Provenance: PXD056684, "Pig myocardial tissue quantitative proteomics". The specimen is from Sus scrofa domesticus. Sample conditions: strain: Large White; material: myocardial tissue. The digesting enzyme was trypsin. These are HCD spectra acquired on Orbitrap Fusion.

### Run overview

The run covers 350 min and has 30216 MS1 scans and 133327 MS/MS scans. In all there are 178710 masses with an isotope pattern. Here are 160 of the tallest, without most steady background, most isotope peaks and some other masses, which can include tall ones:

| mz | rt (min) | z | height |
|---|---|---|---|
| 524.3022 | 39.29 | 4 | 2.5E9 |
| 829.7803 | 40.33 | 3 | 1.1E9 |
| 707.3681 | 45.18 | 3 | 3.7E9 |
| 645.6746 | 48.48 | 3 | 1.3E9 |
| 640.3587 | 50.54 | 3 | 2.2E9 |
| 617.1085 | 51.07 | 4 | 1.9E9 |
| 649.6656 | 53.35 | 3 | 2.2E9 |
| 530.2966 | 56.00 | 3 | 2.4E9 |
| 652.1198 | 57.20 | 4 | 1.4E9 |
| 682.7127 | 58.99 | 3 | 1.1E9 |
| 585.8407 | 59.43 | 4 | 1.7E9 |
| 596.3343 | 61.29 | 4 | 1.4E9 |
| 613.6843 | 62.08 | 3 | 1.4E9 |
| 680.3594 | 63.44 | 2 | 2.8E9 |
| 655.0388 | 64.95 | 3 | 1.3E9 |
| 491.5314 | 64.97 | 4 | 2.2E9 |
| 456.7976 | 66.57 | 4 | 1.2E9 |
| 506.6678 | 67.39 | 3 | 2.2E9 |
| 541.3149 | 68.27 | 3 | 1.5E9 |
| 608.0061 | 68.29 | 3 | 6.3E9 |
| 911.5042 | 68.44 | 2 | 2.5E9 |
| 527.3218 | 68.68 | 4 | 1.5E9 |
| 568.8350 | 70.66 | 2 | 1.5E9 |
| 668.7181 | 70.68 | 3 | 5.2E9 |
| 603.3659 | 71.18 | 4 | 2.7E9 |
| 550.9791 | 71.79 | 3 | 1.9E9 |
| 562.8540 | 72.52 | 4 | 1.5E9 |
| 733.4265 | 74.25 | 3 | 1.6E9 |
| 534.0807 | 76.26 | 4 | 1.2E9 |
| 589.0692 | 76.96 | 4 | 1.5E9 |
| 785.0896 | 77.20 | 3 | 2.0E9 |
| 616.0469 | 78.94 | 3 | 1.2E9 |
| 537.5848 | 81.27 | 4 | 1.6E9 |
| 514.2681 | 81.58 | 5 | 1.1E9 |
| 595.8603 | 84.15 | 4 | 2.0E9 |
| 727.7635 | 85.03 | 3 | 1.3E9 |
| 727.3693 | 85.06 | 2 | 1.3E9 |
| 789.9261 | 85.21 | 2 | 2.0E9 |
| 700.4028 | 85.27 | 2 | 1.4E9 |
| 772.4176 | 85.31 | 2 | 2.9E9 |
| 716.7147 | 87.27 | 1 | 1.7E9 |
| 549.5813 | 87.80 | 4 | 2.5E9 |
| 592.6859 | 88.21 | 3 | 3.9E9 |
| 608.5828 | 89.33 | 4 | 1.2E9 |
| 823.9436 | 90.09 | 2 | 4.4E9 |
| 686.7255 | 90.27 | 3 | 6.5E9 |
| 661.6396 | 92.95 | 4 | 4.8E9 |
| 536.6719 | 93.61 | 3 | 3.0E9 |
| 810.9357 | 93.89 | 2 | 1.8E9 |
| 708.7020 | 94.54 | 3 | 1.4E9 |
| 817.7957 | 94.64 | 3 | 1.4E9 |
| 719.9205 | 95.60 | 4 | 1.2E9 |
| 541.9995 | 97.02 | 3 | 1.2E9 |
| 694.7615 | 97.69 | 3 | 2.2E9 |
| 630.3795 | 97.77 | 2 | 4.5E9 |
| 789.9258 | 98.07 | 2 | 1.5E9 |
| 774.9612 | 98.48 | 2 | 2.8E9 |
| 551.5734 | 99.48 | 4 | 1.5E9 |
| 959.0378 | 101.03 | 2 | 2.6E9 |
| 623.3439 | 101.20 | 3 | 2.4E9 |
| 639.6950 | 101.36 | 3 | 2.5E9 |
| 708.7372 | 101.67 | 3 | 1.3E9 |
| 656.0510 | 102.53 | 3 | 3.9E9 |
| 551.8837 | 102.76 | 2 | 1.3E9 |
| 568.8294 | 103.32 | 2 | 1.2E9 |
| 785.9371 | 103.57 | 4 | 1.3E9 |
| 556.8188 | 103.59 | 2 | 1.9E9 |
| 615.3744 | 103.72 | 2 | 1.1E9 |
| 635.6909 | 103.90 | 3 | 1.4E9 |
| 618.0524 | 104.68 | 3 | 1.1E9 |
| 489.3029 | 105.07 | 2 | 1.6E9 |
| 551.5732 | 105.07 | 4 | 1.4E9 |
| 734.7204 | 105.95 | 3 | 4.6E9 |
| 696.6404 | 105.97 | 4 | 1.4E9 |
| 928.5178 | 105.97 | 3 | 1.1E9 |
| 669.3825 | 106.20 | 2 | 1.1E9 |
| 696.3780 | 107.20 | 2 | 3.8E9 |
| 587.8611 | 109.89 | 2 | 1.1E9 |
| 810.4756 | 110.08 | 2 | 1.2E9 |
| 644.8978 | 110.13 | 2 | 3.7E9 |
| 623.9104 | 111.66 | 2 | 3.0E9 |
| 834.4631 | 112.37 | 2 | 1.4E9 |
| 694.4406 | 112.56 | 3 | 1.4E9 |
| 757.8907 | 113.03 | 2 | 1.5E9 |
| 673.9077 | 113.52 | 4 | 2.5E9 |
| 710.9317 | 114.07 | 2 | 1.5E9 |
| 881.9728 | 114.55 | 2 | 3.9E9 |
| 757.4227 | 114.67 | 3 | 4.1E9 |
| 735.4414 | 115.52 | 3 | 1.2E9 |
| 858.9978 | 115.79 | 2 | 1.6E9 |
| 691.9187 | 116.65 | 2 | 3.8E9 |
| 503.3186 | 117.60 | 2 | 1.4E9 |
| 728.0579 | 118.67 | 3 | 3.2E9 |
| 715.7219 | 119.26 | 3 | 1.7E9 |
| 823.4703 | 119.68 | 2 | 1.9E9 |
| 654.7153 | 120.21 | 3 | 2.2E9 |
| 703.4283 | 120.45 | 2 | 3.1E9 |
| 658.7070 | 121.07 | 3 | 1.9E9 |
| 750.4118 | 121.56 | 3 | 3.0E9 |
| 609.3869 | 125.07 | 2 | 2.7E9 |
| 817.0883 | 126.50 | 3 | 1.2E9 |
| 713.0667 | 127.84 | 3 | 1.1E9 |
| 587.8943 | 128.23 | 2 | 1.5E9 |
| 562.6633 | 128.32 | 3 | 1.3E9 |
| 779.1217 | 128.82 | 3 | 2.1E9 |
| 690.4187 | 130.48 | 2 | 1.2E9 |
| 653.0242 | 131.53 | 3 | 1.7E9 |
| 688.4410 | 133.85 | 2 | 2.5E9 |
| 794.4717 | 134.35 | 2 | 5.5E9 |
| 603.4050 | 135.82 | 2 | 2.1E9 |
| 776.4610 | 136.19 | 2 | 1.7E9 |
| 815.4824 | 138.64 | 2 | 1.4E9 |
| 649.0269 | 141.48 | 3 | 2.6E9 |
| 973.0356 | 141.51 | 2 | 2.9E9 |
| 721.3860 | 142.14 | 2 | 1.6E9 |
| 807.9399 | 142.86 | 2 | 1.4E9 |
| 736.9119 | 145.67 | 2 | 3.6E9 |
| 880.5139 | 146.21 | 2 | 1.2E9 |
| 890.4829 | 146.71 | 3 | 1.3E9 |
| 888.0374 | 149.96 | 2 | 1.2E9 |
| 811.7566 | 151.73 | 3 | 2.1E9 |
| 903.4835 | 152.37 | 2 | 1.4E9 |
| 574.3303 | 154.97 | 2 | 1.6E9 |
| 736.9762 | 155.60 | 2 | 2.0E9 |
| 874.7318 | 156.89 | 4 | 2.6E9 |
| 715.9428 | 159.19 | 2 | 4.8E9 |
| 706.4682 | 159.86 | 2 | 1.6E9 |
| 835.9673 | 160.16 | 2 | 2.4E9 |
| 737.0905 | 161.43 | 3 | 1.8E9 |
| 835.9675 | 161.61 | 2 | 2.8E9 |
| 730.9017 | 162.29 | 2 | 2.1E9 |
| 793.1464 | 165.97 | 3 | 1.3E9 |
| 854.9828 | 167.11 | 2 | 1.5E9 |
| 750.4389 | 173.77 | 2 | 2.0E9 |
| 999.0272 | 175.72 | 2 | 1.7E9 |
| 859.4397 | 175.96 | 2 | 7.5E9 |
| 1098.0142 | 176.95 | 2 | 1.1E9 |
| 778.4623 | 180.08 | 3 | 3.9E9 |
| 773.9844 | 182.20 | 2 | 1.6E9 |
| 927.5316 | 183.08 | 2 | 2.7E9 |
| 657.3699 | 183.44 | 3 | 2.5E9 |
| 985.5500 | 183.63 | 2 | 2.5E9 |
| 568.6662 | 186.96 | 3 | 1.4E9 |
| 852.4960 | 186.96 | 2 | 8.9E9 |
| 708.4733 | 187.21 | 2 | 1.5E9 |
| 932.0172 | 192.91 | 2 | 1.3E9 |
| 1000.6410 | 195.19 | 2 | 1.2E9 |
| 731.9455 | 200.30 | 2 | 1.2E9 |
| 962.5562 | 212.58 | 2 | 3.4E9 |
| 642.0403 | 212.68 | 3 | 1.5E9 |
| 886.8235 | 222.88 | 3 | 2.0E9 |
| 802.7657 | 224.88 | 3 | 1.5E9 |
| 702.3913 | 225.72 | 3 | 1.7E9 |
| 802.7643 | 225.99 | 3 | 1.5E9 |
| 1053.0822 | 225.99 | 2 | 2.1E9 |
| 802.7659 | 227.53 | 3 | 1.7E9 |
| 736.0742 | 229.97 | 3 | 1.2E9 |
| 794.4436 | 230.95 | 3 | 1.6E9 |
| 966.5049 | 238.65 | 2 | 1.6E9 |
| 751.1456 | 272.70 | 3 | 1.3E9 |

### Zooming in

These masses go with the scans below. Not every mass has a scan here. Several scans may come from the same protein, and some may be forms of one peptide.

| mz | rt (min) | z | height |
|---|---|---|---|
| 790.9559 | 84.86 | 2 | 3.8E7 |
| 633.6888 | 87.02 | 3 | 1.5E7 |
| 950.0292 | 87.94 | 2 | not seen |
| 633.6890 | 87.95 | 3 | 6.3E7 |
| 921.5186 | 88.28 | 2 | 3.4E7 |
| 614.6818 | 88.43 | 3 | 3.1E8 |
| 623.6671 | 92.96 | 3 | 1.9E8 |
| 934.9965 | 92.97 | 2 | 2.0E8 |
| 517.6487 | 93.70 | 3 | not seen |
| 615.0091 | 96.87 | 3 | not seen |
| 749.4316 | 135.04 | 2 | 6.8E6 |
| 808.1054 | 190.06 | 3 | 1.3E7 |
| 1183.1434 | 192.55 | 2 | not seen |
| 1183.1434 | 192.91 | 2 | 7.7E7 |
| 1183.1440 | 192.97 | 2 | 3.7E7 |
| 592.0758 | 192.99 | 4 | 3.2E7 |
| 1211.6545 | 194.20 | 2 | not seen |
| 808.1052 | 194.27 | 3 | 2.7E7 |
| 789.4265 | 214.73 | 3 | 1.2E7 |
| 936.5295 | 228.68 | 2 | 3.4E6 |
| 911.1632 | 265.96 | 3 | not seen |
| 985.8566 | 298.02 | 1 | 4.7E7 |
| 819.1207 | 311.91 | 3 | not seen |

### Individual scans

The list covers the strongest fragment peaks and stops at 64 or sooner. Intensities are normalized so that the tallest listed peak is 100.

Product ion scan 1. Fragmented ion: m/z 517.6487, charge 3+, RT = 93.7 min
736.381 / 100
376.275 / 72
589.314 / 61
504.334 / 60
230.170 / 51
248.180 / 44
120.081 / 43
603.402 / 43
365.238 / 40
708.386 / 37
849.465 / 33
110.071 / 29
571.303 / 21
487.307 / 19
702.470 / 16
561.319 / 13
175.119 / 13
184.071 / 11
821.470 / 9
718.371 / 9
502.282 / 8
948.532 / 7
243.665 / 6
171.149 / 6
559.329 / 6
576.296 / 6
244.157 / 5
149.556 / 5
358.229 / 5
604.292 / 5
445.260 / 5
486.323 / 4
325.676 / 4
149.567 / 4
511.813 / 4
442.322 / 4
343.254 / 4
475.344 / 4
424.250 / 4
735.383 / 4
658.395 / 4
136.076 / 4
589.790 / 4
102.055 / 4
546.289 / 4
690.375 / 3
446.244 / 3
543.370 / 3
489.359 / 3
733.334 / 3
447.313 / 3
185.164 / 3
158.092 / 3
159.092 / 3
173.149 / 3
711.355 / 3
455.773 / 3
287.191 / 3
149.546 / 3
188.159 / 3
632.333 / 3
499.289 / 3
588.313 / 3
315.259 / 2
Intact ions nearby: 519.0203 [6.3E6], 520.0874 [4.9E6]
Likeliest peptide: [TMT6plex]-GASGSFIVVQK[TMT6plex]
Estimated confidence: 99%
Source protein: Heterochromatin protein 1-binding protein 3 (HP1BP3, A0A8D1JHF8)
Fragment ions: 120.081 -> immonium F, 230.170 -> cleaved tag, 244.157 -> y2-NH3++, 287.191 -> b1, 358.229 -> b2, 376.275 -> y1, 445.260 -> b3, 486.323 -> y2-H2O, 487.307 -> y2-NH3, 502.282 -> b4, 504.334 -> y2, 561.319 -> a5, 571.303 -> b5-H2O, 589.314 -> b5, 603.402 -> y3, 702.470 -> y4, 708.386 -> a6, 718.371 -> b6-H2O, 736.381 -> b6, 821.470 -> a7, 849.465 -> b7, 948.532 -> b8

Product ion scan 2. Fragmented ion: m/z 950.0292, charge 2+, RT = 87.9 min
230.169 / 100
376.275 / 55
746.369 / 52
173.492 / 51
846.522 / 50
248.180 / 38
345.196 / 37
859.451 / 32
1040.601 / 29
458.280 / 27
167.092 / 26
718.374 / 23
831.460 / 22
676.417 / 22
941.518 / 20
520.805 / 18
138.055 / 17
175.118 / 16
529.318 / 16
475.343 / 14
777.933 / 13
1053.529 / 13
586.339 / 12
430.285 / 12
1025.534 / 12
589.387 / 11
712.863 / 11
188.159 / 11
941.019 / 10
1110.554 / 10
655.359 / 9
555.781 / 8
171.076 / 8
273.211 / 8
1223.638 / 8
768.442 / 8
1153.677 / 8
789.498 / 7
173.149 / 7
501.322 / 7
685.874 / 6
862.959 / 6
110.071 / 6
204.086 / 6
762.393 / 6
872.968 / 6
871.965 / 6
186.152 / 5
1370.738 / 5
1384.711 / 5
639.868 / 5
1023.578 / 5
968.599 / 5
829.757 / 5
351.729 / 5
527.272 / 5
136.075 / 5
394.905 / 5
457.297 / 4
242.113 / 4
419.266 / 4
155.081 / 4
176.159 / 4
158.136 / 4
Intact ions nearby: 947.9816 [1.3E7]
Likeliest peptide: [TMT6plex]-DLAGC[Carbamidomethyl]IH[Carbamidomethyl]GLSNVK[TMT6plex]
Estimated confidence: 90%
Source protein: Isocitrate dehydrogenase [NADP], mitochondrial (IDH2, P33198)
Fragment ions: 110.071 -> immonium H, 230.169 -> cleaved tag, 345.196 -> b1, 376.275 -> y1, 430.285 -> a2, 458.280 -> b2, 475.343 -> y2, 501.322 -> a3, 520.805 -> y7++, 527.272 -> b7++, 529.318 -> b3, 555.781 -> b8++, 586.339 -> b4, 589.387 -> y3, 676.417 -> y4, 685.874 -> y10++, 712.863 -> b11++, 718.374 -> a5, 746.369 -> b5, 762.393 -> b12++, 777.933 -> y12++, 789.498 -> y5, 831.460 -> a6, 846.522 -> y6, 859.451 -> b6, 941.019 -> parent-H2O++, 941.518 -> parent-NH3++, 1023.578 -> y7-NH3, 1025.534 -> a7, 1040.601 -> y7, 1053.529 -> b7, 1110.554 -> b8, 1153.677 -> y8, 1223.638 -> b9, 1370.738 -> y10

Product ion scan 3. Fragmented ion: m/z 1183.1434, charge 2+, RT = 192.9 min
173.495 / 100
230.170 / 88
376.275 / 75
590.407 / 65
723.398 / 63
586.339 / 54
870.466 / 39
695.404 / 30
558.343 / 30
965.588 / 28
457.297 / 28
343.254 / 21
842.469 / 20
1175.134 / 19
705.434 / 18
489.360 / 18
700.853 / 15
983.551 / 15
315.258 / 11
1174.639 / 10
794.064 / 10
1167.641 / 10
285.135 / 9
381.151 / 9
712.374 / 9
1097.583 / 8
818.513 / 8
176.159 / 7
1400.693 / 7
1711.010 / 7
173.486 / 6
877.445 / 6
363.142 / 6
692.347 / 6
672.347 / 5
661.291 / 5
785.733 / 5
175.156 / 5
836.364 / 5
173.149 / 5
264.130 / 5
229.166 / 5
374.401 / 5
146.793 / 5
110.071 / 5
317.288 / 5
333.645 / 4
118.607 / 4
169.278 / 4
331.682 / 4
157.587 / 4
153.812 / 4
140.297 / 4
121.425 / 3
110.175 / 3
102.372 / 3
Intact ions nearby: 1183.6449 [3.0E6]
Likeliest peptide: [TMT6plex]-LNEHFLNTSDFLDTIK[TMT6plex]
Estimated confidence: 99%
Source protein: Isocitrate dehydrogenase [NADP], mitochondrial (IDH2, P33198)
Fragment ions: 110.071 -> immonium H, 230.170 -> cleaved tag, 285.135 -> internal HF, 315.258 -> a1, 343.254 -> b1, 363.142 -> internal NEH-H2O, 376.275 -> y1, 381.151 -> internal NEH, 457.297 -> b2, 489.360 -> y2, 558.343 -> a3, 586.339 -> b3, 590.407 -> y3, 695.404 -> a4, 700.853 -> b10++, 705.434 -> y4, 723.398 -> b4, 818.513 -> y5, 842.469 -> a5, 870.466 -> b5, 965.588 -> y6, 983.551 -> b6, 1097.583 -> b7, 1167.641 -> y8, 1174.639 -> parent-NH3++, 1175.134 -> parent-NH3++ isotope, 1400.693 -> b10

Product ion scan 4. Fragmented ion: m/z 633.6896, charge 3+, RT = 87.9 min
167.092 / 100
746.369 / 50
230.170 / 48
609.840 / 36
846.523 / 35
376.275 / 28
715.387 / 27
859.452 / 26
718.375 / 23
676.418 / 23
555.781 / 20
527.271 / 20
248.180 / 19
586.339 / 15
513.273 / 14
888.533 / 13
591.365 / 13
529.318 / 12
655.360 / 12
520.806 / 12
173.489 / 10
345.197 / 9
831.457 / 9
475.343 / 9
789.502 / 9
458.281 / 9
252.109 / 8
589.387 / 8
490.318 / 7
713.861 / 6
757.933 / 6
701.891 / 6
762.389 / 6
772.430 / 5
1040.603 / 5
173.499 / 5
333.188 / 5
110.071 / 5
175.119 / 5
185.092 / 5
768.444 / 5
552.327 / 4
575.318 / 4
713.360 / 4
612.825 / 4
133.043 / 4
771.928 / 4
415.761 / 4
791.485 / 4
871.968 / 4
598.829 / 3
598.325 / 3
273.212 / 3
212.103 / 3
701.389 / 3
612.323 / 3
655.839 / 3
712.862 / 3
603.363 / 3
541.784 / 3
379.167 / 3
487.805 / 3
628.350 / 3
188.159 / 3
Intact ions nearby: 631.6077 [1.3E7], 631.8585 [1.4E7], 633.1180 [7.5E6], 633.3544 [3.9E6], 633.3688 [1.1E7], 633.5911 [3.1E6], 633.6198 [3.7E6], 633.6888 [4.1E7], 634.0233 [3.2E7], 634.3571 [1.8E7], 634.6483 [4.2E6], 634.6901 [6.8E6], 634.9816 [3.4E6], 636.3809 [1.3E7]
The same neutral mass as scan 2, in a different charge state and at about the same time. Recurring here: scan 2's y1, y2, y3, y4, y5, y6, y7 and y7++.
Likeliest peptide: [TMT6plex]-DLAGC[Carbamidomethyl]IH[Carbamidomethyl]GLSNVK[TMT6plex]
Estimated confidence: 90%
Source protein: Isocitrate dehydrogenase [NADP], mitochondrial (IDH2, P33198)
Fragment ions: 110.071 -> immonium H, 133.043 -> immonium C(cam), 230.170 -> cleaved tag, 252.109 -> internal H[Carbamidomethyl]G, 345.197 -> b1, 376.275 -> y1, 458.281 -> b2, 475.343 -> y2, 520.806 -> y7++, 527.271 -> b7++, 529.318 -> b3, 555.781 -> b8++, 586.339 -> b4, 589.387 -> y3, 612.323 -> b9++, 612.825 -> b9++ isotope, 655.839 -> b10++, 676.418 -> y4, 712.862 -> b11++, 713.360 -> b11++ isotope, 713.861 -> b11++ 2nd isotope, 718.375 -> a5, 746.369 -> b5, 762.389 -> b12++, 789.502 -> y5, 831.457 -> a6, 846.523 -> y6, 859.452 -> b6, 1040.603 -> y7

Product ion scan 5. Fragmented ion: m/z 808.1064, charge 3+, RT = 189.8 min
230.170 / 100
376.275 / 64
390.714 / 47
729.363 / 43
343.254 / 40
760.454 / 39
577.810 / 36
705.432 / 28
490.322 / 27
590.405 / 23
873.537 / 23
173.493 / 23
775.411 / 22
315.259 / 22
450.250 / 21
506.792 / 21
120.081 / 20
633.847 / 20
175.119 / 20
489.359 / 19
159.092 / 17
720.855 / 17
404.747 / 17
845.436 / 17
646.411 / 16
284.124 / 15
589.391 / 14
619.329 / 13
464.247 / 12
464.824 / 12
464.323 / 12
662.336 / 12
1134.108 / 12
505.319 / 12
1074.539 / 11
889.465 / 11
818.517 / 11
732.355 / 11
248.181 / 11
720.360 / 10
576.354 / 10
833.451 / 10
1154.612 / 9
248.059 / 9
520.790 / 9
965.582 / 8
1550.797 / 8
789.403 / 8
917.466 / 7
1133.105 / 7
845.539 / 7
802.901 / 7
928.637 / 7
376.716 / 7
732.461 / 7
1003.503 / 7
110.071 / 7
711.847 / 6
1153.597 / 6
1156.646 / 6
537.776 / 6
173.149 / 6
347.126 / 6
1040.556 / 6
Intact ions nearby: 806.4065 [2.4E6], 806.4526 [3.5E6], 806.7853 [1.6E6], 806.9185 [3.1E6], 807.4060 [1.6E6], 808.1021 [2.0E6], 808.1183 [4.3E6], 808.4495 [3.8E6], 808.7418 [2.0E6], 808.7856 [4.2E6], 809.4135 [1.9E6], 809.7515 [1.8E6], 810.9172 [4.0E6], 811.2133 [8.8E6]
Against scan 3, the neutral mass is about 57.03 Da heavier. The peaks in common include that scan's b1, y1, y2, y3, y4, y5 and y6. Shifted by that mass, divided by the ion's charge: scan 3's b7 to 1154.612, b10++ to 729.363.
Likeliest peptide: [TMT6plex]-LNEH[Carbamidomethyl]FLNTSDFLDTIK[TMT6plex]
Estimated confidence: 70%
Source protein: Isocitrate dehydrogenase [NADP], mitochondrial (IDH2, P33198), if the peptide is right
Fragment ions: 110.071 -> immonium H, 120.081 -> immonium F, 230.170 -> cleaved tag, 315.259 -> a1, 343.254 -> b1, 376.275 -> y1, 390.714 -> b4++, 464.247 -> b5++, 489.359 -> y2, 520.790 -> b6++, 577.810 -> b7++, 590.405 -> y3, 619.329 -> b8-H2O++, 705.432 -> y4, 720.360 -> b10-H2O++, 720.855 -> b10-NH3++, 729.363 -> b10++, 802.901 -> b11++, 818.517 -> y5, 965.582 -> y6, 1154.612 -> b7

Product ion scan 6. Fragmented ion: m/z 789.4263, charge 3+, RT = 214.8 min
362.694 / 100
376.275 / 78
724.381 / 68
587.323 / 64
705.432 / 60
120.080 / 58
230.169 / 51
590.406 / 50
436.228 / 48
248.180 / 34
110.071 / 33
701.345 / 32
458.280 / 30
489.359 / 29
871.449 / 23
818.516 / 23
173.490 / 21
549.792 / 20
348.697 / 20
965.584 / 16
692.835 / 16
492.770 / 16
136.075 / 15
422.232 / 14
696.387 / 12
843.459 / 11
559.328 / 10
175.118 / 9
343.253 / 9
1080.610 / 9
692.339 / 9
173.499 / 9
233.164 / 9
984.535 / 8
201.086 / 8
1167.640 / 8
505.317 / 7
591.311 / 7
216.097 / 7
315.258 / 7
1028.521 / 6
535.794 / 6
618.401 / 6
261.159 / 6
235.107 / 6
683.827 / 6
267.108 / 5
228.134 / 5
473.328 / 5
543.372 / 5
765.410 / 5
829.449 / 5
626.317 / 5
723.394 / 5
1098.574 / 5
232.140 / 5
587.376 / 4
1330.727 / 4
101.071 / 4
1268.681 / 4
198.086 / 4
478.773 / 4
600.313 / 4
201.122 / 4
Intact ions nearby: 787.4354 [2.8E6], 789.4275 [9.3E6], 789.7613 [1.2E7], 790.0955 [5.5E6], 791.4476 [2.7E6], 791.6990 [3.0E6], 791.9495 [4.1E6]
Relative to scan 3, this peptide measures about 0.98 Da heavier. Shared peaks include that scan's b1, y1, y2, y3, y4, y5, y6 and y8. Shifted by that mass: that scan's b2 to 458.280, b3 to 587.323, b4 to 724.381, b5 to 871.449, b6 to 984.535.
Likeliest peptide: [TMT6plex]-LN[Deamidated]EHFLNTSDFLDTIK[TMT6plex]
Estimated confidence: 99%
Source protein: Isocitrate dehydrogenase [NADP], mitochondrial (IDH2, P33198)
Fragment ions: 110.071 -> immonium H, 120.080 -> immonium F, 198.086 -> internal NT-H2O, 216.097 -> internal NT, 228.134 -> internal LN, 230.169 -> cleaved tag, 233.164 -> internal FL-CO, 261.159 -> internal FL, 267.108 -> internal EH, 315.258 -> a1, 343.253 -> b1, 362.694 -> b4++, 376.275 -> y1, 436.228 -> b5++, 458.280 -> b2, 489.359 -> y2, 492.770 -> b6++, 549.792 -> b7++, 559.328 -> a3, 587.323 -> b3, 590.406 -> y3, 591.311 -> b8-H2O++, 600.313 -> b8++, 692.339 -> b10-H2O++, 692.835 -> b10-NH3++, 696.387 -> a4, 701.345 -> b10++, 705.432 -> y4, 724.381 -> b4, 818.516 -> y5, 843.459 -> a5, 871.449 -> b5, 965.584 -> y6, 984.535 -> b6, 1080.610 -> y7, 1098.574 -> b7, 1167.640 -> y8, 1268.681 -> y9

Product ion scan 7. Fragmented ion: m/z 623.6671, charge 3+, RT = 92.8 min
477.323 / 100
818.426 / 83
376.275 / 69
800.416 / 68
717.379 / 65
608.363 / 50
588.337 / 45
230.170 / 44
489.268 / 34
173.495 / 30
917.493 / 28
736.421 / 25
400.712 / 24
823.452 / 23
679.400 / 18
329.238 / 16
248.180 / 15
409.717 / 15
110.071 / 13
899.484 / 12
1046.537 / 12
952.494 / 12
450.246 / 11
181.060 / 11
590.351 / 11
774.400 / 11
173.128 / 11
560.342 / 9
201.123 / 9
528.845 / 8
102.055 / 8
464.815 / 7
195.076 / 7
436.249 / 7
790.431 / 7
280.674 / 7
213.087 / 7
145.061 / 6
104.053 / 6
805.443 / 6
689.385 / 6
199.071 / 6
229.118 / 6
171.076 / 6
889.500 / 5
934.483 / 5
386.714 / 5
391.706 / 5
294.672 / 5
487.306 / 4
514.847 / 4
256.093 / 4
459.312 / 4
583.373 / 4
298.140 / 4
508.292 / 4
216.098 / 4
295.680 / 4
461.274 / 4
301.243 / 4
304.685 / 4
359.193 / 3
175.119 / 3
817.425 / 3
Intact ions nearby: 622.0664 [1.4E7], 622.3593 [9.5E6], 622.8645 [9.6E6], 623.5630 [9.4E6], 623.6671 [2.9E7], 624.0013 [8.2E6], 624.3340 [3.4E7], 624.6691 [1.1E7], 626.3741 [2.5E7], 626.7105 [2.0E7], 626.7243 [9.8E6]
Likeliest peptide: [TMT6plex]-VC[Carbamidomethyl]VETVESGAMTK[TMT6plex]
Estimated confidence: 99%
Source protein: Isocitrate dehydrogenase [NADP], mitochondrial (IDH2, P33198)
Fragment ions: 102.055 -> immonium E, 104.053 -> immonium M, 145.061 -> internal SG, 173.128 -> internal TV-CO, 201.123 -> internal TV, 216.098 -> internal SGA, 229.118 -> internal VE, 230.170 -> cleaved tag, 295.680 -> y3-H2O++, 301.243 -> a1, 304.685 -> y3++, 329.238 -> b1, 376.275 -> y1, 459.312 -> y2-H2O, 461.274 -> a2, 477.323 -> y2, 489.268 -> b2, 560.342 -> a3, 588.337 -> b3, 590.351 -> y3-H2O, 608.363 -> y3, 679.400 -> y4, 689.385 -> a4, 717.379 -> b4, 736.421 -> y5, 790.431 -> a5, 800.416 -> b5-H2O, 805.443 -> y6-H2O, 818.426 -> b5, 823.452 -> y6, 889.500 -> a6, 899.484 -> b6-H2O, 917.493 -> b6, 934.483 -> y7-H2O, 952.494 -> y7, 1046.537 -> b7

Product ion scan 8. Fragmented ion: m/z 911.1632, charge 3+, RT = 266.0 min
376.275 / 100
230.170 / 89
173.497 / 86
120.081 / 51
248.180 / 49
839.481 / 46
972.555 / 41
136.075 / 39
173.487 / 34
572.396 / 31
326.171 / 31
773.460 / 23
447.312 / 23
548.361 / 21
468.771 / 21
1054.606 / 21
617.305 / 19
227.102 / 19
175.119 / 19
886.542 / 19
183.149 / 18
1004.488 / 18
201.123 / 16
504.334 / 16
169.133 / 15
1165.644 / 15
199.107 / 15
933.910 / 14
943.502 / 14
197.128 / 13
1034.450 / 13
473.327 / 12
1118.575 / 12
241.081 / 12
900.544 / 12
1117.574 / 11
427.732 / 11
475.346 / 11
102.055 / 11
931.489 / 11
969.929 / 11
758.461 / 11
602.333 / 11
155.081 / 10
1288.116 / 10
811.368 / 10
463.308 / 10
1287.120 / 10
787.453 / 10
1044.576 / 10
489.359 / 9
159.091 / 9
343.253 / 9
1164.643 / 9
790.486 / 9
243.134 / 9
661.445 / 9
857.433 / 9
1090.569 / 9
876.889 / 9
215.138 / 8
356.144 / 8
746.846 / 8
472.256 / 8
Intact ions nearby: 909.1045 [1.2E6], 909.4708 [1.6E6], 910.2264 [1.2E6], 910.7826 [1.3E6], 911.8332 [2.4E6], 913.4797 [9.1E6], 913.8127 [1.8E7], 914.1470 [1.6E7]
Likeliest peptide: [TMT6plex]-DGTVLC[Carbamidomethyl]ELINGLYPEGQAPVK[TMT6plex]
Estimated confidence: 90%
Source protein: Transgelin (TAGLN2, A0A4X1VW58)
Fragment ions: 102.055 -> immonium E, 136.075 -> immonium Y, 230.170 -> cleaved tag, 376.275 -> y1, 475.346 -> y2, 572.396 -> y3, 602.333 -> b4, 857.433 -> b6-H2O, 1004.488 -> b7, 1054.606 -> y8, 1117.574 -> b8, 1118.575 -> b8 isotope, 1165.644 -> y19++

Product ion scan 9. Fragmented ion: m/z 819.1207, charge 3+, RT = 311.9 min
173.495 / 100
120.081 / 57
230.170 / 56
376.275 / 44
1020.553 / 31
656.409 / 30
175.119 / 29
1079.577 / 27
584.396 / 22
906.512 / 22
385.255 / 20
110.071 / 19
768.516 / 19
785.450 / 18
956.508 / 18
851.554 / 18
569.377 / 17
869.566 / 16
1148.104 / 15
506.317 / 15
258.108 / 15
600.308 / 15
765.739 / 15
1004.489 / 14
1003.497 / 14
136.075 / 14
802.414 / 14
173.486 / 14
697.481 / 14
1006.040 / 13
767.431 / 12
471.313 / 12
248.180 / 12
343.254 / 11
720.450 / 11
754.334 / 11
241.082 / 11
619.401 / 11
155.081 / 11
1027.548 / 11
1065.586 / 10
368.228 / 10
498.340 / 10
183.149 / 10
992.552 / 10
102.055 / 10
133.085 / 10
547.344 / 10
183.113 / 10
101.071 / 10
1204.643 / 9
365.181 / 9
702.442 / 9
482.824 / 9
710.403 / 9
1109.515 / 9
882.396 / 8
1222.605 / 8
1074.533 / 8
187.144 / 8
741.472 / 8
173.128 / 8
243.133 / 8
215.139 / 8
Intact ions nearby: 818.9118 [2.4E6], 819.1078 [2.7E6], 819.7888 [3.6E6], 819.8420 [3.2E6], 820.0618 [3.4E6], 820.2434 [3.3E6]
Likeliest peptide: [TMT6plex]-QLLLATLQEAAATQENVAWR
Estimated confidence: 85%
Source protein: Ubiquinol-cytochrome-c reductase complex assembly factor 3 (A0A4X1VG96)
Fragment ions: 101.071 -> immonium Q, 102.055 -> immonium E, 175.119 -> y1, 230.170 -> cleaved tag, 471.313 -> b2, 584.396 -> b3, 697.481 -> b4, 768.516 -> b5, 851.554 -> b6-H2O, 869.566 -> b6, 1003.497 -> y8, 1074.533 -> y9

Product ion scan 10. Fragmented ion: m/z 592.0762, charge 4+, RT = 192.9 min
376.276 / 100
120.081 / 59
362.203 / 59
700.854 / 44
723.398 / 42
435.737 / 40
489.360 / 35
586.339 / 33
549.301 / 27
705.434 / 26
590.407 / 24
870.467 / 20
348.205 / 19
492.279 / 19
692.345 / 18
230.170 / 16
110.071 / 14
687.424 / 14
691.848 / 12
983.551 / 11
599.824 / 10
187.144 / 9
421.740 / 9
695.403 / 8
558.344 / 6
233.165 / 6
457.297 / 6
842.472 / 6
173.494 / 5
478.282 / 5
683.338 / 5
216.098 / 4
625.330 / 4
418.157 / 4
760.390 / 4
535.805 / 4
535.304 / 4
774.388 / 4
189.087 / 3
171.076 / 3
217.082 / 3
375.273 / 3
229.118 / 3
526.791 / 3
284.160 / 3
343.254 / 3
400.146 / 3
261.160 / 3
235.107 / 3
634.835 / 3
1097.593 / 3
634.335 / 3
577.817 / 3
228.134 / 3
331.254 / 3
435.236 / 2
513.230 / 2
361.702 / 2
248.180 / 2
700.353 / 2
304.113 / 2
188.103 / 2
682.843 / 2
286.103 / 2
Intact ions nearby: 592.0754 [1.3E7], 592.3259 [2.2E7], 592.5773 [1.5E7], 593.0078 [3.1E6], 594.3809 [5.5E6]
The same neutral mass as scan 3, in a different charge state and at about the same time. Shared peaks include scan 3's b5, b6, b7, b10++, y1, y2, y3 and y4.
Likeliest peptide: [TMT6plex]-LNEHFLNTSDFLDTIK[TMT6plex]
Estimated confidence: 99%
Source protein: Isocitrate dehydrogenase [NADP], mitochondrial (IDH2, P33198)
Fragment ions: 110.071 -> immonium H, 120.081 -> immonium F, 171.076 -> internal TS-H2O, 188.103 -> internal NT-CO, 189.087 -> internal TS, 216.098 -> internal NT, 217.082 -> internal DT, 228.134 -> internal LN, 229.118 -> internal LD, 230.170 -> cleaved tag, 233.165 -> internal FL-CO, 261.160 -> internal FL, 286.103 -> internal TSD-H2O, 304.113 -> internal TSD, 343.254 -> b1, 362.203 -> b4++, 376.276 -> y1, 418.157 -> internal NTSD, 435.737 -> b5++, 457.297 -> b2, 489.360 -> y2, 492.279 -> b6++, 549.301 -> b7++, 558.344 -> a3, 586.339 -> b3, 590.407 -> y3, 599.824 -> b8++, 634.335 -> b9-H2O++, 634.835 -> b9-H2O++ isotope, 687.424 -> y4-H2O, 691.848 -> b10-H2O++, 692.345 -> b10-NH3++, 695.403 -> a4, 700.854 -> b10++, 705.434 -> y4, 723.398 -> b4, 774.388 -> b11++, 842.472 -> a5, 870.467 -> b5, 983.551 -> b6, 1097.593 -> b7

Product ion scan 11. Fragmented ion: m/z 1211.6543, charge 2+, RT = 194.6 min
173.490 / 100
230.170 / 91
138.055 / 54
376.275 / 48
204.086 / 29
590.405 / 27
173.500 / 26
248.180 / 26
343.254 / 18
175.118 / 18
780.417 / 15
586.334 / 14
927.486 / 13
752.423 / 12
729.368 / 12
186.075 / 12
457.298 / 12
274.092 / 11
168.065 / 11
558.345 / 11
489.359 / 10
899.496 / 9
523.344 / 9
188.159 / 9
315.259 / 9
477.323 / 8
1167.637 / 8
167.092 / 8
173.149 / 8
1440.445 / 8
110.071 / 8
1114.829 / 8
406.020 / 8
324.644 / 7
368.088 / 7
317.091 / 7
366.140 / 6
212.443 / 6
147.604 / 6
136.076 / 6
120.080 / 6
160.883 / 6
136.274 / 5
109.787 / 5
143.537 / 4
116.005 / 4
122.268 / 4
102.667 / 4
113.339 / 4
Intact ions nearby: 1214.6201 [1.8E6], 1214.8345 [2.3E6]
Against scan 10, this peptide measures about 57.02 Da heavier. Shared peaks include scan 10's b1, b2, b3, y1, y2 and y3. Shifted by that mass, divided by the ion's charge: that scan's b4 to 780.417, b5 to 927.486, b10++ to 729.368.
Likeliest peptide: [TMT6plex]-LNEH[Carbamidomethyl]FLNTSDFLDTIK[TMT6plex]
Estimated confidence: 75%
Source protein: Isocitrate dehydrogenase [NADP], mitochondrial (IDH2, P33198), if the peptide is right
Fragment ions: 110.071 -> immonium H, 120.080 -> immonium F, 230.170 -> cleaved tag, 315.259 -> a1, 343.254 -> b1, 376.275 -> y1, 457.298 -> b2, 489.359 -> y2, 558.345 -> a3, 586.334 -> b3, 590.405 -> y3, 729.368 -> b10++, 752.423 -> a4, 780.417 -> b4, 899.496 -> a5, 927.486 -> b5, 1167.637 -> y8

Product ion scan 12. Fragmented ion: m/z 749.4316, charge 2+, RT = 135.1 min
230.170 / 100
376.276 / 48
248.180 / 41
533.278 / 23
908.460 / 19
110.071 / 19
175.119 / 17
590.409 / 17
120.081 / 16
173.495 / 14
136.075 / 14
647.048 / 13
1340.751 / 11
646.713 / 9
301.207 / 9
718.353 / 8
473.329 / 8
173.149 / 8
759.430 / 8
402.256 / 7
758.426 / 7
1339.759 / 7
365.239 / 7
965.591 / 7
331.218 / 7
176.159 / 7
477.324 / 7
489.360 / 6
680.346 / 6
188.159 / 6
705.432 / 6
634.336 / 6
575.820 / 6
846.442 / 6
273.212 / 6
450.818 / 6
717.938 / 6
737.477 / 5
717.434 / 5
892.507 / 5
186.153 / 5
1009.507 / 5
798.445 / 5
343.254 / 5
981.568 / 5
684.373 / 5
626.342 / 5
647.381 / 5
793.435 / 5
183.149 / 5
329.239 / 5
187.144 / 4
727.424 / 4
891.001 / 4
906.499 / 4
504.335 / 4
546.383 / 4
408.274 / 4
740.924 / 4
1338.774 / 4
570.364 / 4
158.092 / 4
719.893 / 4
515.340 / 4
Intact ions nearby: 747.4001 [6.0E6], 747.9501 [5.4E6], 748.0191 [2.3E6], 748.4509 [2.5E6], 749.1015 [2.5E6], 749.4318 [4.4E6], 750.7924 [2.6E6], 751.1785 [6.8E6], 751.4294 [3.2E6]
Relative to scan 3, this peptide measures about 867.42 Da lighter. The peaks in common include scan 3's y1, y2, y3, y4 and y6. Shifted by that mass: that scan's b10 to 533.278 (b3 here).
Likeliest peptide: [TMT6plex]-TSDFLDTIK[TMT6plex]
Estimated confidence: 99%
Source protein: Isocitrate dehydrogenase [NADP], mitochondrial (IDH2, P33198)
Fragment ions: 120.081 -> immonium F, 230.170 -> cleaved tag, 331.218 -> b1, 376.276 -> y1, 489.360 -> y2, 533.278 -> b3, 575.820 -> y8-NH3++, 590.409 -> y3, 680.346 -> b4, 705.432 -> y4, 740.924 -> parent-NH3++, 793.435 -> b5, 908.460 -> b6, 965.591 -> y6, 1009.507 -> b7

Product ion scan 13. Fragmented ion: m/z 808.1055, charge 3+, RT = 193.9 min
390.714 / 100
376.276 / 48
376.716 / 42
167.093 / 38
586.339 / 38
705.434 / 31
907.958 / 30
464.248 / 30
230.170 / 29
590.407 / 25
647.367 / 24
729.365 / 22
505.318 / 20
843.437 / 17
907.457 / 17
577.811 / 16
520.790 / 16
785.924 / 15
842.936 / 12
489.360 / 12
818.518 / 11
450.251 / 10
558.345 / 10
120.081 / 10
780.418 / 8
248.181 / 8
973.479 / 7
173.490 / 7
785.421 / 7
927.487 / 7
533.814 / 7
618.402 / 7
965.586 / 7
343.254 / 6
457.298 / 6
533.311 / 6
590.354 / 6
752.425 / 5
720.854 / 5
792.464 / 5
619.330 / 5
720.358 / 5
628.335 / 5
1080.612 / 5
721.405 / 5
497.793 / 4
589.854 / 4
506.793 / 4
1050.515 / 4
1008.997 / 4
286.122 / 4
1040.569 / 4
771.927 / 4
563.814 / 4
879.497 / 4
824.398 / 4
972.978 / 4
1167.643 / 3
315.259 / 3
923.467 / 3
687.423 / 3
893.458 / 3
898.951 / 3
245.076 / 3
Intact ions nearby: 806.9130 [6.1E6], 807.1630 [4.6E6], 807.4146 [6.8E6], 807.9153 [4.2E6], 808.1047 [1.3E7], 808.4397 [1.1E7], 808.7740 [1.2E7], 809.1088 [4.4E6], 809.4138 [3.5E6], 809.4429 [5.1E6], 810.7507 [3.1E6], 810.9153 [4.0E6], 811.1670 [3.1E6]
Compared with scan 10, the neutral mass is about 57.02 Da heavier. The peaks in common include scan 10's b1, b2, b3, y1, y2, y3 and y4. Shifted by that mass, divided by the ion's charge: that scan's b4 to 780.418, b4++ to 390.714, b5 to 927.487, b5++ to 464.248, b6 to 1040.569.
Likeliest peptide: [TMT6plex]-LNEH[Carbamidomethyl]FLNTSDFLDTIK[TMT6plex]
Estimated confidence: 90%
Source protein: Isocitrate dehydrogenase [NADP], mitochondrial (IDH2, P33198)
Fragment ions: 120.081 -> immonium F, 230.170 -> cleaved tag, 315.259 -> a1, 343.254 -> b1, 376.276 -> y1, 390.714 -> b4++, 457.298 -> b2, 464.248 -> b5++, 489.360 -> y2, 520.790 -> b6++, 558.345 -> a3, 577.811 -> b7++, 586.339 -> b3, 590.407 -> y3, 619.330 -> b8-H2O++, 628.335 -> b8++, 687.423 -> y4-H2O, 705.434 -> y4, 720.358 -> b10-H2O++, 720.854 -> b10-NH3++, 729.365 -> b10++, 752.425 -> a4, 780.418 -> b4, 818.518 -> y5, 927.487 -> b5, 965.586 -> y6, 1040.569 -> b6, 1080.612 -> y7, 1167.643 -> y8

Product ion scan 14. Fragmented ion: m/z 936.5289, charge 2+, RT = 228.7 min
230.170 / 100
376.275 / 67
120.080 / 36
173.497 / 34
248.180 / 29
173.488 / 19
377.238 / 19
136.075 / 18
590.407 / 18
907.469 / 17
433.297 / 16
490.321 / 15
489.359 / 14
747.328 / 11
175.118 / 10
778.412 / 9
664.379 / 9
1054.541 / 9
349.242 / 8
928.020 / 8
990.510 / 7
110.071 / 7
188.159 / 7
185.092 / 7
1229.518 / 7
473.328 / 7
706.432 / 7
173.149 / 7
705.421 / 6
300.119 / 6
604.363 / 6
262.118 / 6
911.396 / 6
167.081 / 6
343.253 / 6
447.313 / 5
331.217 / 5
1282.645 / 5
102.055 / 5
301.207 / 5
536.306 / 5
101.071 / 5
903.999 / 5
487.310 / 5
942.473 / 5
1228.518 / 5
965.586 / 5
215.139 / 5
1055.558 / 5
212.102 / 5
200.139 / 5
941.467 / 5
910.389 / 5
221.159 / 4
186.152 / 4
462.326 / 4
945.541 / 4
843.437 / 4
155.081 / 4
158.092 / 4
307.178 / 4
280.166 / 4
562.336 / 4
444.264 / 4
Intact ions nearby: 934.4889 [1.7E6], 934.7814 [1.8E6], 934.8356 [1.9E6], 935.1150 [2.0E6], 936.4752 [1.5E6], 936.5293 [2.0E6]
Compared with scan 12, the neutral mass is about 374.19 Da heavier. Recurring here: scan 12's y1, y2, y3 and y6. Moved by the same mass: that scan's b3 to 907.469 (b6 here), b4 to 1054.541 (b7 here), b6 to 1282.645 (b9 here).
Likeliest peptide: [TMT6plex]-FLNTSDFLDTIK[TMT6plex]
Estimated confidence: 99%
Source protein: Isocitrate dehydrogenase [NADP], mitochondrial (IDH2, P33198)
Fragment ions: 120.080 -> immonium F, 230.170 -> cleaved tag, 349.242 -> a1, 376.275 -> y1, 377.238 -> b1, 462.326 -> a2, 489.359 -> y2, 490.321 -> b2, 590.407 -> y3, 604.363 -> b3, 907.469 -> b6, 928.020 -> parent-NH3++, 965.586 -> y6, 1054.541 -> b7, 1282.645 -> b9

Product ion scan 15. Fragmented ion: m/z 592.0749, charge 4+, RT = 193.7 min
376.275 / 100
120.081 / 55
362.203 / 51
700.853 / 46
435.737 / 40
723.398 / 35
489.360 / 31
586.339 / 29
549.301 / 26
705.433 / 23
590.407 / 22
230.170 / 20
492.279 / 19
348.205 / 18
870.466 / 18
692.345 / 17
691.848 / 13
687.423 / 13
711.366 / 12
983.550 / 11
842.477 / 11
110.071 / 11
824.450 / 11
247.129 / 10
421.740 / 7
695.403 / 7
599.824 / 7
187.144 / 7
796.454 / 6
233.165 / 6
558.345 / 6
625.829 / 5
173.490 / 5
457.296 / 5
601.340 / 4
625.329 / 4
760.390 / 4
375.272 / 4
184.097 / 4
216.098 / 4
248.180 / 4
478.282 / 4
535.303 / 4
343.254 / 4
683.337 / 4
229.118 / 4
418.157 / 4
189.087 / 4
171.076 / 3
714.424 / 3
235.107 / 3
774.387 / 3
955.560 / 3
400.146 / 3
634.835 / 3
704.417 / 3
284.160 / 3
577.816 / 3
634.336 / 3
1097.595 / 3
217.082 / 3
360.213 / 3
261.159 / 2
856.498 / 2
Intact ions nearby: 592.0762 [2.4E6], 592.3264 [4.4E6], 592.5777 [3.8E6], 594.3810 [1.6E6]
Same neutral mass as scan 3, in a different charge state. Shared peaks include that scan's b5, b6, b7, b10++, y1, y2, y3 and y4.
Likeliest peptide: [TMT6plex]-LNEHFLNTSDFLDTIK[TMT6plex]
Estimated confidence: 99%
Source protein: Isocitrate dehydrogenase [NADP], mitochondrial (IDH2, P33198)
Fragment ions: 110.071 -> immonium H, 120.081 -> immonium F, 171.076 -> internal TS-H2O, 189.087 -> internal TS, 216.098 -> internal NT, 217.082 -> internal DT, 229.118 -> internal LD, 230.170 -> cleaved tag, 233.165 -> internal FL-CO, 261.159 -> internal FL, 343.254 -> b1, 362.203 -> b4++, 376.275 -> y1, 418.157 -> internal NTSD, 435.737 -> b5++, 457.296 -> b2, 489.360 -> y2, 492.279 -> b6++, 549.301 -> b7++, 558.345 -> a3, 586.339 -> b3, 590.407 -> y3, 599.824 -> b8++, 634.336 -> b9-H2O++, 634.835 -> b9-H2O++ isotope, 687.423 -> y4-H2O, 691.848 -> b10-H2O++, 692.345 -> b10-NH3++, 695.403 -> a4, 700.853 -> b10++, 705.433 -> y4, 723.398 -> b4, 774.387 -> b11++, 842.477 -> a5, 870.466 -> b5, 955.560 -> a6, 983.550 -> b6, 1097.595 -> b7

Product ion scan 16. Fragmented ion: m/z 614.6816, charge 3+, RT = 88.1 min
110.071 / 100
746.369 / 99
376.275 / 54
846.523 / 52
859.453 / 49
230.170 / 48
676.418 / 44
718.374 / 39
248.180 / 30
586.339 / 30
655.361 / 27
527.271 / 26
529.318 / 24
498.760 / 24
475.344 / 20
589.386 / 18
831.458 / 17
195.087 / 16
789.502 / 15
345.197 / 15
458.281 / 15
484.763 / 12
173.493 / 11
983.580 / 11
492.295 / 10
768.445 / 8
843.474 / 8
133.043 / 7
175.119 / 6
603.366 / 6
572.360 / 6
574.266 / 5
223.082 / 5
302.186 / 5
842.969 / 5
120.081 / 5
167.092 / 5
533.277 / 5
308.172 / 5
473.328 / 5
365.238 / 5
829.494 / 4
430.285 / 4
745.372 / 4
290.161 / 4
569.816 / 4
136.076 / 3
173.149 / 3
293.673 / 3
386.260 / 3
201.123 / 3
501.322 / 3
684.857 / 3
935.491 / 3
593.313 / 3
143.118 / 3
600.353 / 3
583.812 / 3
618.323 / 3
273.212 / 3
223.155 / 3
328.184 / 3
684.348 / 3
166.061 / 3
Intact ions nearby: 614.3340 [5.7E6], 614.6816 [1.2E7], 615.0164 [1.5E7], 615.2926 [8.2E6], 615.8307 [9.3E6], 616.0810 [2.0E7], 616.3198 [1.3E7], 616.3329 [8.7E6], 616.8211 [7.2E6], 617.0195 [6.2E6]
Compared with scan 2, this peptide measures about 57.02 Da lighter. Recurring here: that scan's b5, b6, y1, y2, y3, y4, y5 and y6. Moved by the same mass, divided by the ion's charge: that scan's b7++ to 498.760, b8++ to 527.271, b11++ to 684.348, y7 to 983.580, y7++ to 492.295.
Likeliest peptide: [TMT6plex]-DLAGC[Carbamidomethyl]IHGLSNVK[TMT6plex]
Estimated confidence: 99%
Source protein: Isocitrate dehydrogenase [NADP], mitochondrial (IDH2, P33198)
Fragment ions: 110.071 -> immonium H, 133.043 -> immonium C(cam), 167.092 -> internal HG-CO, 195.087 -> internal HG, 201.123 -> internal LS, 230.170 -> cleaved tag, 308.172 -> internal IHG, 345.197 -> b1, 376.275 -> y1, 430.285 -> a2, 458.281 -> b2, 475.344 -> y2, 492.295 -> y7++, 498.760 -> b7++, 501.322 -> a3, 527.271 -> b8++, 529.318 -> b3, 572.360 -> y3-NH3, 583.812 -> b9++, 586.339 -> b4, 589.386 -> y3, 618.323 -> b10-H2O++, 676.418 -> y4, 684.348 -> b11++, 718.374 -> a5, 746.369 -> b5, 789.502 -> y5, 829.494 -> y6-NH3, 831.458 -> a6, 846.523 -> y6, 859.453 -> b6, 983.580 -> y7

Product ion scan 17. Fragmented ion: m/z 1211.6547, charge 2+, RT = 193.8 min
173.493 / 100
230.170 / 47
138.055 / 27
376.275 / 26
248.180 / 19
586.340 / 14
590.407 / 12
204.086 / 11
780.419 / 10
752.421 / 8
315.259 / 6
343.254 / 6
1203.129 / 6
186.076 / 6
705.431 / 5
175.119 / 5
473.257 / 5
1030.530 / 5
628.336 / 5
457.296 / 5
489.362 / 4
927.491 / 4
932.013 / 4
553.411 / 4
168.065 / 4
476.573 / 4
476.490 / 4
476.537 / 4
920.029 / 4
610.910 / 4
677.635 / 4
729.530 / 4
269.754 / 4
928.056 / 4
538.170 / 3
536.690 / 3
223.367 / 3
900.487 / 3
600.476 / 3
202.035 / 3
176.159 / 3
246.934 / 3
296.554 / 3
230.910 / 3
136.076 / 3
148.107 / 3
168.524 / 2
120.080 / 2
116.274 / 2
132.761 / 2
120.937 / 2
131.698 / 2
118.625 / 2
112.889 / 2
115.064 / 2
The same neutral mass as scan 13, in a different charge state and at about the same time. The peaks in common include scan 13's b3, b4, b5, b8++, y1, y2, y3 and y4.
Likeliest peptide: [TMT6plex]-LNEH[Carbamidomethyl]FLNTSDFLDTIK[TMT6plex]
Estimated confidence: 75%
Source protein: Isocitrate dehydrogenase [NADP], mitochondrial (IDH2, P33198), if the peptide is right
Fragment ions: 120.080 -> immonium F, 230.170 -> cleaved tag, 315.259 -> a1, 343.254 -> b1, 376.275 -> y1, 457.296 -> b2, 489.362 -> y2, 586.340 -> b3, 590.407 -> y3, 628.336 -> b8++, 705.431 -> y4, 752.421 -> a4, 780.419 -> b4, 927.491 -> b5

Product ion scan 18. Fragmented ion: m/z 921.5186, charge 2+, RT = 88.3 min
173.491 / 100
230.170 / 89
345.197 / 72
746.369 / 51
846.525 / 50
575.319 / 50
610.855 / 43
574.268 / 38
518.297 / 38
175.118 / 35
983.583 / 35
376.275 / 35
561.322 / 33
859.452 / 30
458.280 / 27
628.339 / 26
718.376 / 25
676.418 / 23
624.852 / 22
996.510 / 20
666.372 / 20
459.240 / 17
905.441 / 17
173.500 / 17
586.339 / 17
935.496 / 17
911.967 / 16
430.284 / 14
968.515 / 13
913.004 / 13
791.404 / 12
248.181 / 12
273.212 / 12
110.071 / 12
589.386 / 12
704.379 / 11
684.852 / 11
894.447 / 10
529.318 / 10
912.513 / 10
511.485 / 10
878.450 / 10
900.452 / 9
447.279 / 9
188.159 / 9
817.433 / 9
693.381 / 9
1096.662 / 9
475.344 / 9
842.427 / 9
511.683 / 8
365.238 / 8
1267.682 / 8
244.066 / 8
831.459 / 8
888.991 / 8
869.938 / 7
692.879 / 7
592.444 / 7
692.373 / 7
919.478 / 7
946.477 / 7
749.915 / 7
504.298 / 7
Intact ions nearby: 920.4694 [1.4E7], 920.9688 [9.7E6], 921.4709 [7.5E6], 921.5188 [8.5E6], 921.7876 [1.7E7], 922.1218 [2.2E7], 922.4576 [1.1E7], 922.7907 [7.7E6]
Same neutral mass as scan 16, in a different charge state and at about the same time. Recurring here: scan 16's b5, b6, y1, y2, y3, y4, y6 and y7.
Likeliest peptide: [TMT6plex]-DLAGC[Carbamidomethyl]IHGLSNVK[TMT6plex]
Estimated confidence: 99%
Source protein: Isocitrate dehydrogenase [NADP], mitochondrial (IDH2, P33198)
Fragment ions: 110.071 -> immonium H, 230.170 -> cleaved tag, 345.197 -> b1, 376.275 -> y1, 430.284 -> a2, 458.280 -> b2, 475.344 -> y2, 529.318 -> b3, 586.339 -> b4, 589.386 -> y3, 676.418 -> y4, 692.879 -> y11++, 693.381 -> y11++ isotope, 718.376 -> a5, 746.369 -> b5, 831.459 -> a6, 846.525 -> y6, 859.452 -> b6, 912.513 -> parent-H2O++, 913.004 -> parent-NH3++, 968.515 -> a7, 983.583 -> y7, 996.510 -> b7, 1096.662 -> y8

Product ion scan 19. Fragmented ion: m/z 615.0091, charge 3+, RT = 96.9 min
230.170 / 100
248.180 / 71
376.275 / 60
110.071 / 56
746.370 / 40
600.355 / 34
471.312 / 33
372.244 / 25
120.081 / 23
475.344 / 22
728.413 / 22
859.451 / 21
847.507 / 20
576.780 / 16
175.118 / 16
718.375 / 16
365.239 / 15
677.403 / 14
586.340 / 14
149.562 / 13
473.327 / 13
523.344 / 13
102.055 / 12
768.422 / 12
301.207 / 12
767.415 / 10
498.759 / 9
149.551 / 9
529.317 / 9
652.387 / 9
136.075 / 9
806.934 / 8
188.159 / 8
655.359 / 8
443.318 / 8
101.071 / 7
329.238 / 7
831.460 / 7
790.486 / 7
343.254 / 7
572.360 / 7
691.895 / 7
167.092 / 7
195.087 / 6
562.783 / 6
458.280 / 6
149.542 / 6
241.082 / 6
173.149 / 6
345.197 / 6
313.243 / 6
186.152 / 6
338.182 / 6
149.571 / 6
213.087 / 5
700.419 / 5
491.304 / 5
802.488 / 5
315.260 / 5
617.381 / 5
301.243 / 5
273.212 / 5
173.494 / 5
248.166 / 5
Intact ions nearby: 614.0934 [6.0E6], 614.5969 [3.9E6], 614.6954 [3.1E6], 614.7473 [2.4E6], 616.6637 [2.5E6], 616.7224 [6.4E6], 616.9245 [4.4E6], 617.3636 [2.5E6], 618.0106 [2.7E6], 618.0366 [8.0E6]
Against scan 16, the neutral mass is about 0.98 Da heavier. The peaks in common include scan 16's b2, b3, b4, b5, b6, b7++, y1 and y2. Shifted by that mass: scan 16's y4 to 677.403, y5 to 790.486, y6 to 847.507.
Likeliest peptide: [TMT6plex]-DLAGC[Carbamidomethyl]IHGLSN[Deamidated]VK[TMT6plex]
Estimated confidence: 90%
Source protein: Isocitrate dehydrogenase [NADP], mitochondrial (IDH2, P33198)
Fragment ions: 110.071 -> immonium H, 230.170 -> cleaved tag, 345.197 -> b1, 376.275 -> y1, 458.280 -> b2, 475.344 -> y2, 498.759 -> b7++, 529.317 -> b3, 572.360 -> y3-H2O, 586.340 -> b4, 677.403 -> y4, 718.375 -> a5, 746.370 -> b5, 790.486 -> y5, 831.460 -> a6, 847.507 -> y6, 859.451 -> b6

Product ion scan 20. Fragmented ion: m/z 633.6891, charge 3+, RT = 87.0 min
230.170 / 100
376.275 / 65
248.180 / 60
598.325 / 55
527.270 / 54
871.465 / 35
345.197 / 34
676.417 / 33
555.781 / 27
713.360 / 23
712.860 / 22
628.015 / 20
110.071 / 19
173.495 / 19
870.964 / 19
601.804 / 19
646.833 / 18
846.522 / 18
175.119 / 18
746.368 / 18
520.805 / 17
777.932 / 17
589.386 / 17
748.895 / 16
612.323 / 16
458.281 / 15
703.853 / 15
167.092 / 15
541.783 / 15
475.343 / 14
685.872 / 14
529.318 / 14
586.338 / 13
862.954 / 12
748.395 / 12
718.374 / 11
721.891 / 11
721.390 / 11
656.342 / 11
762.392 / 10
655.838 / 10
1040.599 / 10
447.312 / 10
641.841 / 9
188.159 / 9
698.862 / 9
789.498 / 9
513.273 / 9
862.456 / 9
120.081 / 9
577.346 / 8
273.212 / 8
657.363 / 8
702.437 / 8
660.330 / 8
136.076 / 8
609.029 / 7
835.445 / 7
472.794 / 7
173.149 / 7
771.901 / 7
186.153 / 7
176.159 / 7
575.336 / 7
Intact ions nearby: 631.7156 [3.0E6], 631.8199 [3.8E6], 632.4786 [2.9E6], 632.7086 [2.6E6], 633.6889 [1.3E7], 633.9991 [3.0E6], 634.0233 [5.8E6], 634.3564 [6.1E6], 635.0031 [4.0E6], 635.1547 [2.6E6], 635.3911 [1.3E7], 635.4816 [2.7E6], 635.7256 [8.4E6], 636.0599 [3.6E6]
Same precursor as scan 4. The peaks in common include scan 4's y1, y2, y3, y4, y5, y6, y7 and y7++.
Likeliest peptide: [TMT6plex]-DLAGC[Carbamidomethyl]IH[Carbamidomethyl]GLSNVK[TMT6plex]
Estimated confidence: 90%
Source protein: Isocitrate dehydrogenase [NADP], mitochondrial (IDH2, P33198)
Fragment ions: 110.071 -> immonium H, 230.170 -> cleaved tag, 345.197 -> b1, 376.275 -> y1, 458.281 -> b2, 475.343 -> y2, 520.805 -> y7++, 527.270 -> b7++, 529.318 -> b3, 555.781 -> b8++, 577.346 -> y8++, 586.338 -> b4, 589.386 -> y3, 612.323 -> b9++, 628.015 -> parent-NH3+++, 646.833 -> b10-H2O++, 655.838 -> b10++, 656.342 -> b10++ isotope, 657.363 -> y9++, 676.417 -> y4, 685.872 -> y10++, 703.853 -> b11-H2O++, 712.860 -> b11++, 713.360 -> b11++ isotope, 718.374 -> a5, 721.390 -> y11++, 721.891 -> y11++ isotope, 746.368 -> b5, 762.392 -> b12++, 777.932 -> y12++, 789.498 -> y5, 846.522 -> y6, 1040.599 -> y7

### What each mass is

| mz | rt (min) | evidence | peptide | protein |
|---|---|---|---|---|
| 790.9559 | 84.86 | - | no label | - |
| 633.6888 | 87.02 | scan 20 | [TMT6plex]-DLAGC[Carbamidomethyl]IH[Carbamidomethyl]GLSNVK[TMT6plex] | IDH2 |
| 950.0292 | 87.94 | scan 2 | [TMT6plex]-DLAGC[Carbamidomethyl]IH[Carbamidomethyl]GLSNVK[TMT6plex] | IDH2 |
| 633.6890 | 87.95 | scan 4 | [TMT6plex]-DLAGC[Carbamidomethyl]IH[Carbamidomethyl]GLSNVK[TMT6plex] | IDH2 |
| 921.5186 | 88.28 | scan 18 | [TMT6plex]-DLAGC[Carbamidomethyl]IHGLSNVK[TMT6plex] | IDH2 |
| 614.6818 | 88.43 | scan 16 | [TMT6plex]-DLAGC[Carbamidomethyl]IHGLSNVK[TMT6plex] | IDH2 |
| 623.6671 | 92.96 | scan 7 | [TMT6plex]-VC[Carbamidomethyl]VETVESGAMTK[TMT6plex] | IDH2 |
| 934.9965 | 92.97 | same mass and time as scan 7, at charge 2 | [TMT6plex]-VC[Carbamidomethyl]VETVESGAMTK[TMT6plex] | IDH2 |
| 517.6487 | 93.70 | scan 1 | [TMT6plex]-GASGSFIVVQK[TMT6plex] | HP1BP3 |
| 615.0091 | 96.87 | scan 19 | [TMT6plex]-DLAGC[Carbamidomethyl]IHGLSN[Deamidated]VK[TMT6plex] | IDH2 |
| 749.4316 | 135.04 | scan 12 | [TMT6plex]-TSDFLDTIK[TMT6plex] | IDH2 |
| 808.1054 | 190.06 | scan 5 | [TMT6plex]-LNEH[Carbamidomethyl]FLNTSDFLDTIK[TMT6plex] (uncertain) | IDH2, if the peptide is right |
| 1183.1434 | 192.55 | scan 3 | [TMT6plex]-LNEHFLNTSDFLDTIK[TMT6plex] | IDH2 |
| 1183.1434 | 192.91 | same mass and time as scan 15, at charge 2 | [TMT6plex]-LNEHFLNTSDFLDTIK[TMT6plex] | IDH2 |
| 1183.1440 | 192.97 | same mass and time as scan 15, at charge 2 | [TMT6plex]-LNEHFLNTSDFLDTIK[TMT6plex] | IDH2 |
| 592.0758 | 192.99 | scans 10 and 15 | [TMT6plex]-LNEHFLNTSDFLDTIK[TMT6plex] | IDH2 |
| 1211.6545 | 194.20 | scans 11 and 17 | [TMT6plex]-LNEH[Carbamidomethyl]FLNTSDFLDTIK[TMT6plex] (uncertain) | IDH2, if the peptide is right |
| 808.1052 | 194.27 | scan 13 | [TMT6plex]-LNEH[Carbamidomethyl]FLNTSDFLDTIK[TMT6plex] | IDH2 |
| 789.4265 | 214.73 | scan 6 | [TMT6plex]-LN[Deamidated]EHFLNTSDFLDTIK[TMT6plex] | IDH2 |
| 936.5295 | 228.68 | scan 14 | [TMT6plex]-FLNTSDFLDTIK[TMT6plex] | IDH2 |
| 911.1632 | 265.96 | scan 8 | [TMT6plex]-DGTVLC[Carbamidomethyl]ELINGLYPEGQAPVK[TMT6plex] | TAGLN2 |
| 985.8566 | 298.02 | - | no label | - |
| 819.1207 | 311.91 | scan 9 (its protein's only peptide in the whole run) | [TMT6plex]-QLLLATLQEAAATQENVAWR | Ubiquinol-cytochrome-c reductase complex assembly factor 3 (A0A4X1VG96) (rests on one peptide) |

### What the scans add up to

- Scans 2, 3, 4, 6, 7, 10, 12, 13, 14, 15, 16, 18, 19 and 20: 5 peptides of Isocitrate dehydrogenase [NADP], mitochondrial (IDH2, P33198). These scans cover residues 370-411 of its 421 residues. Scans 5, 11 and 17 may belong here too.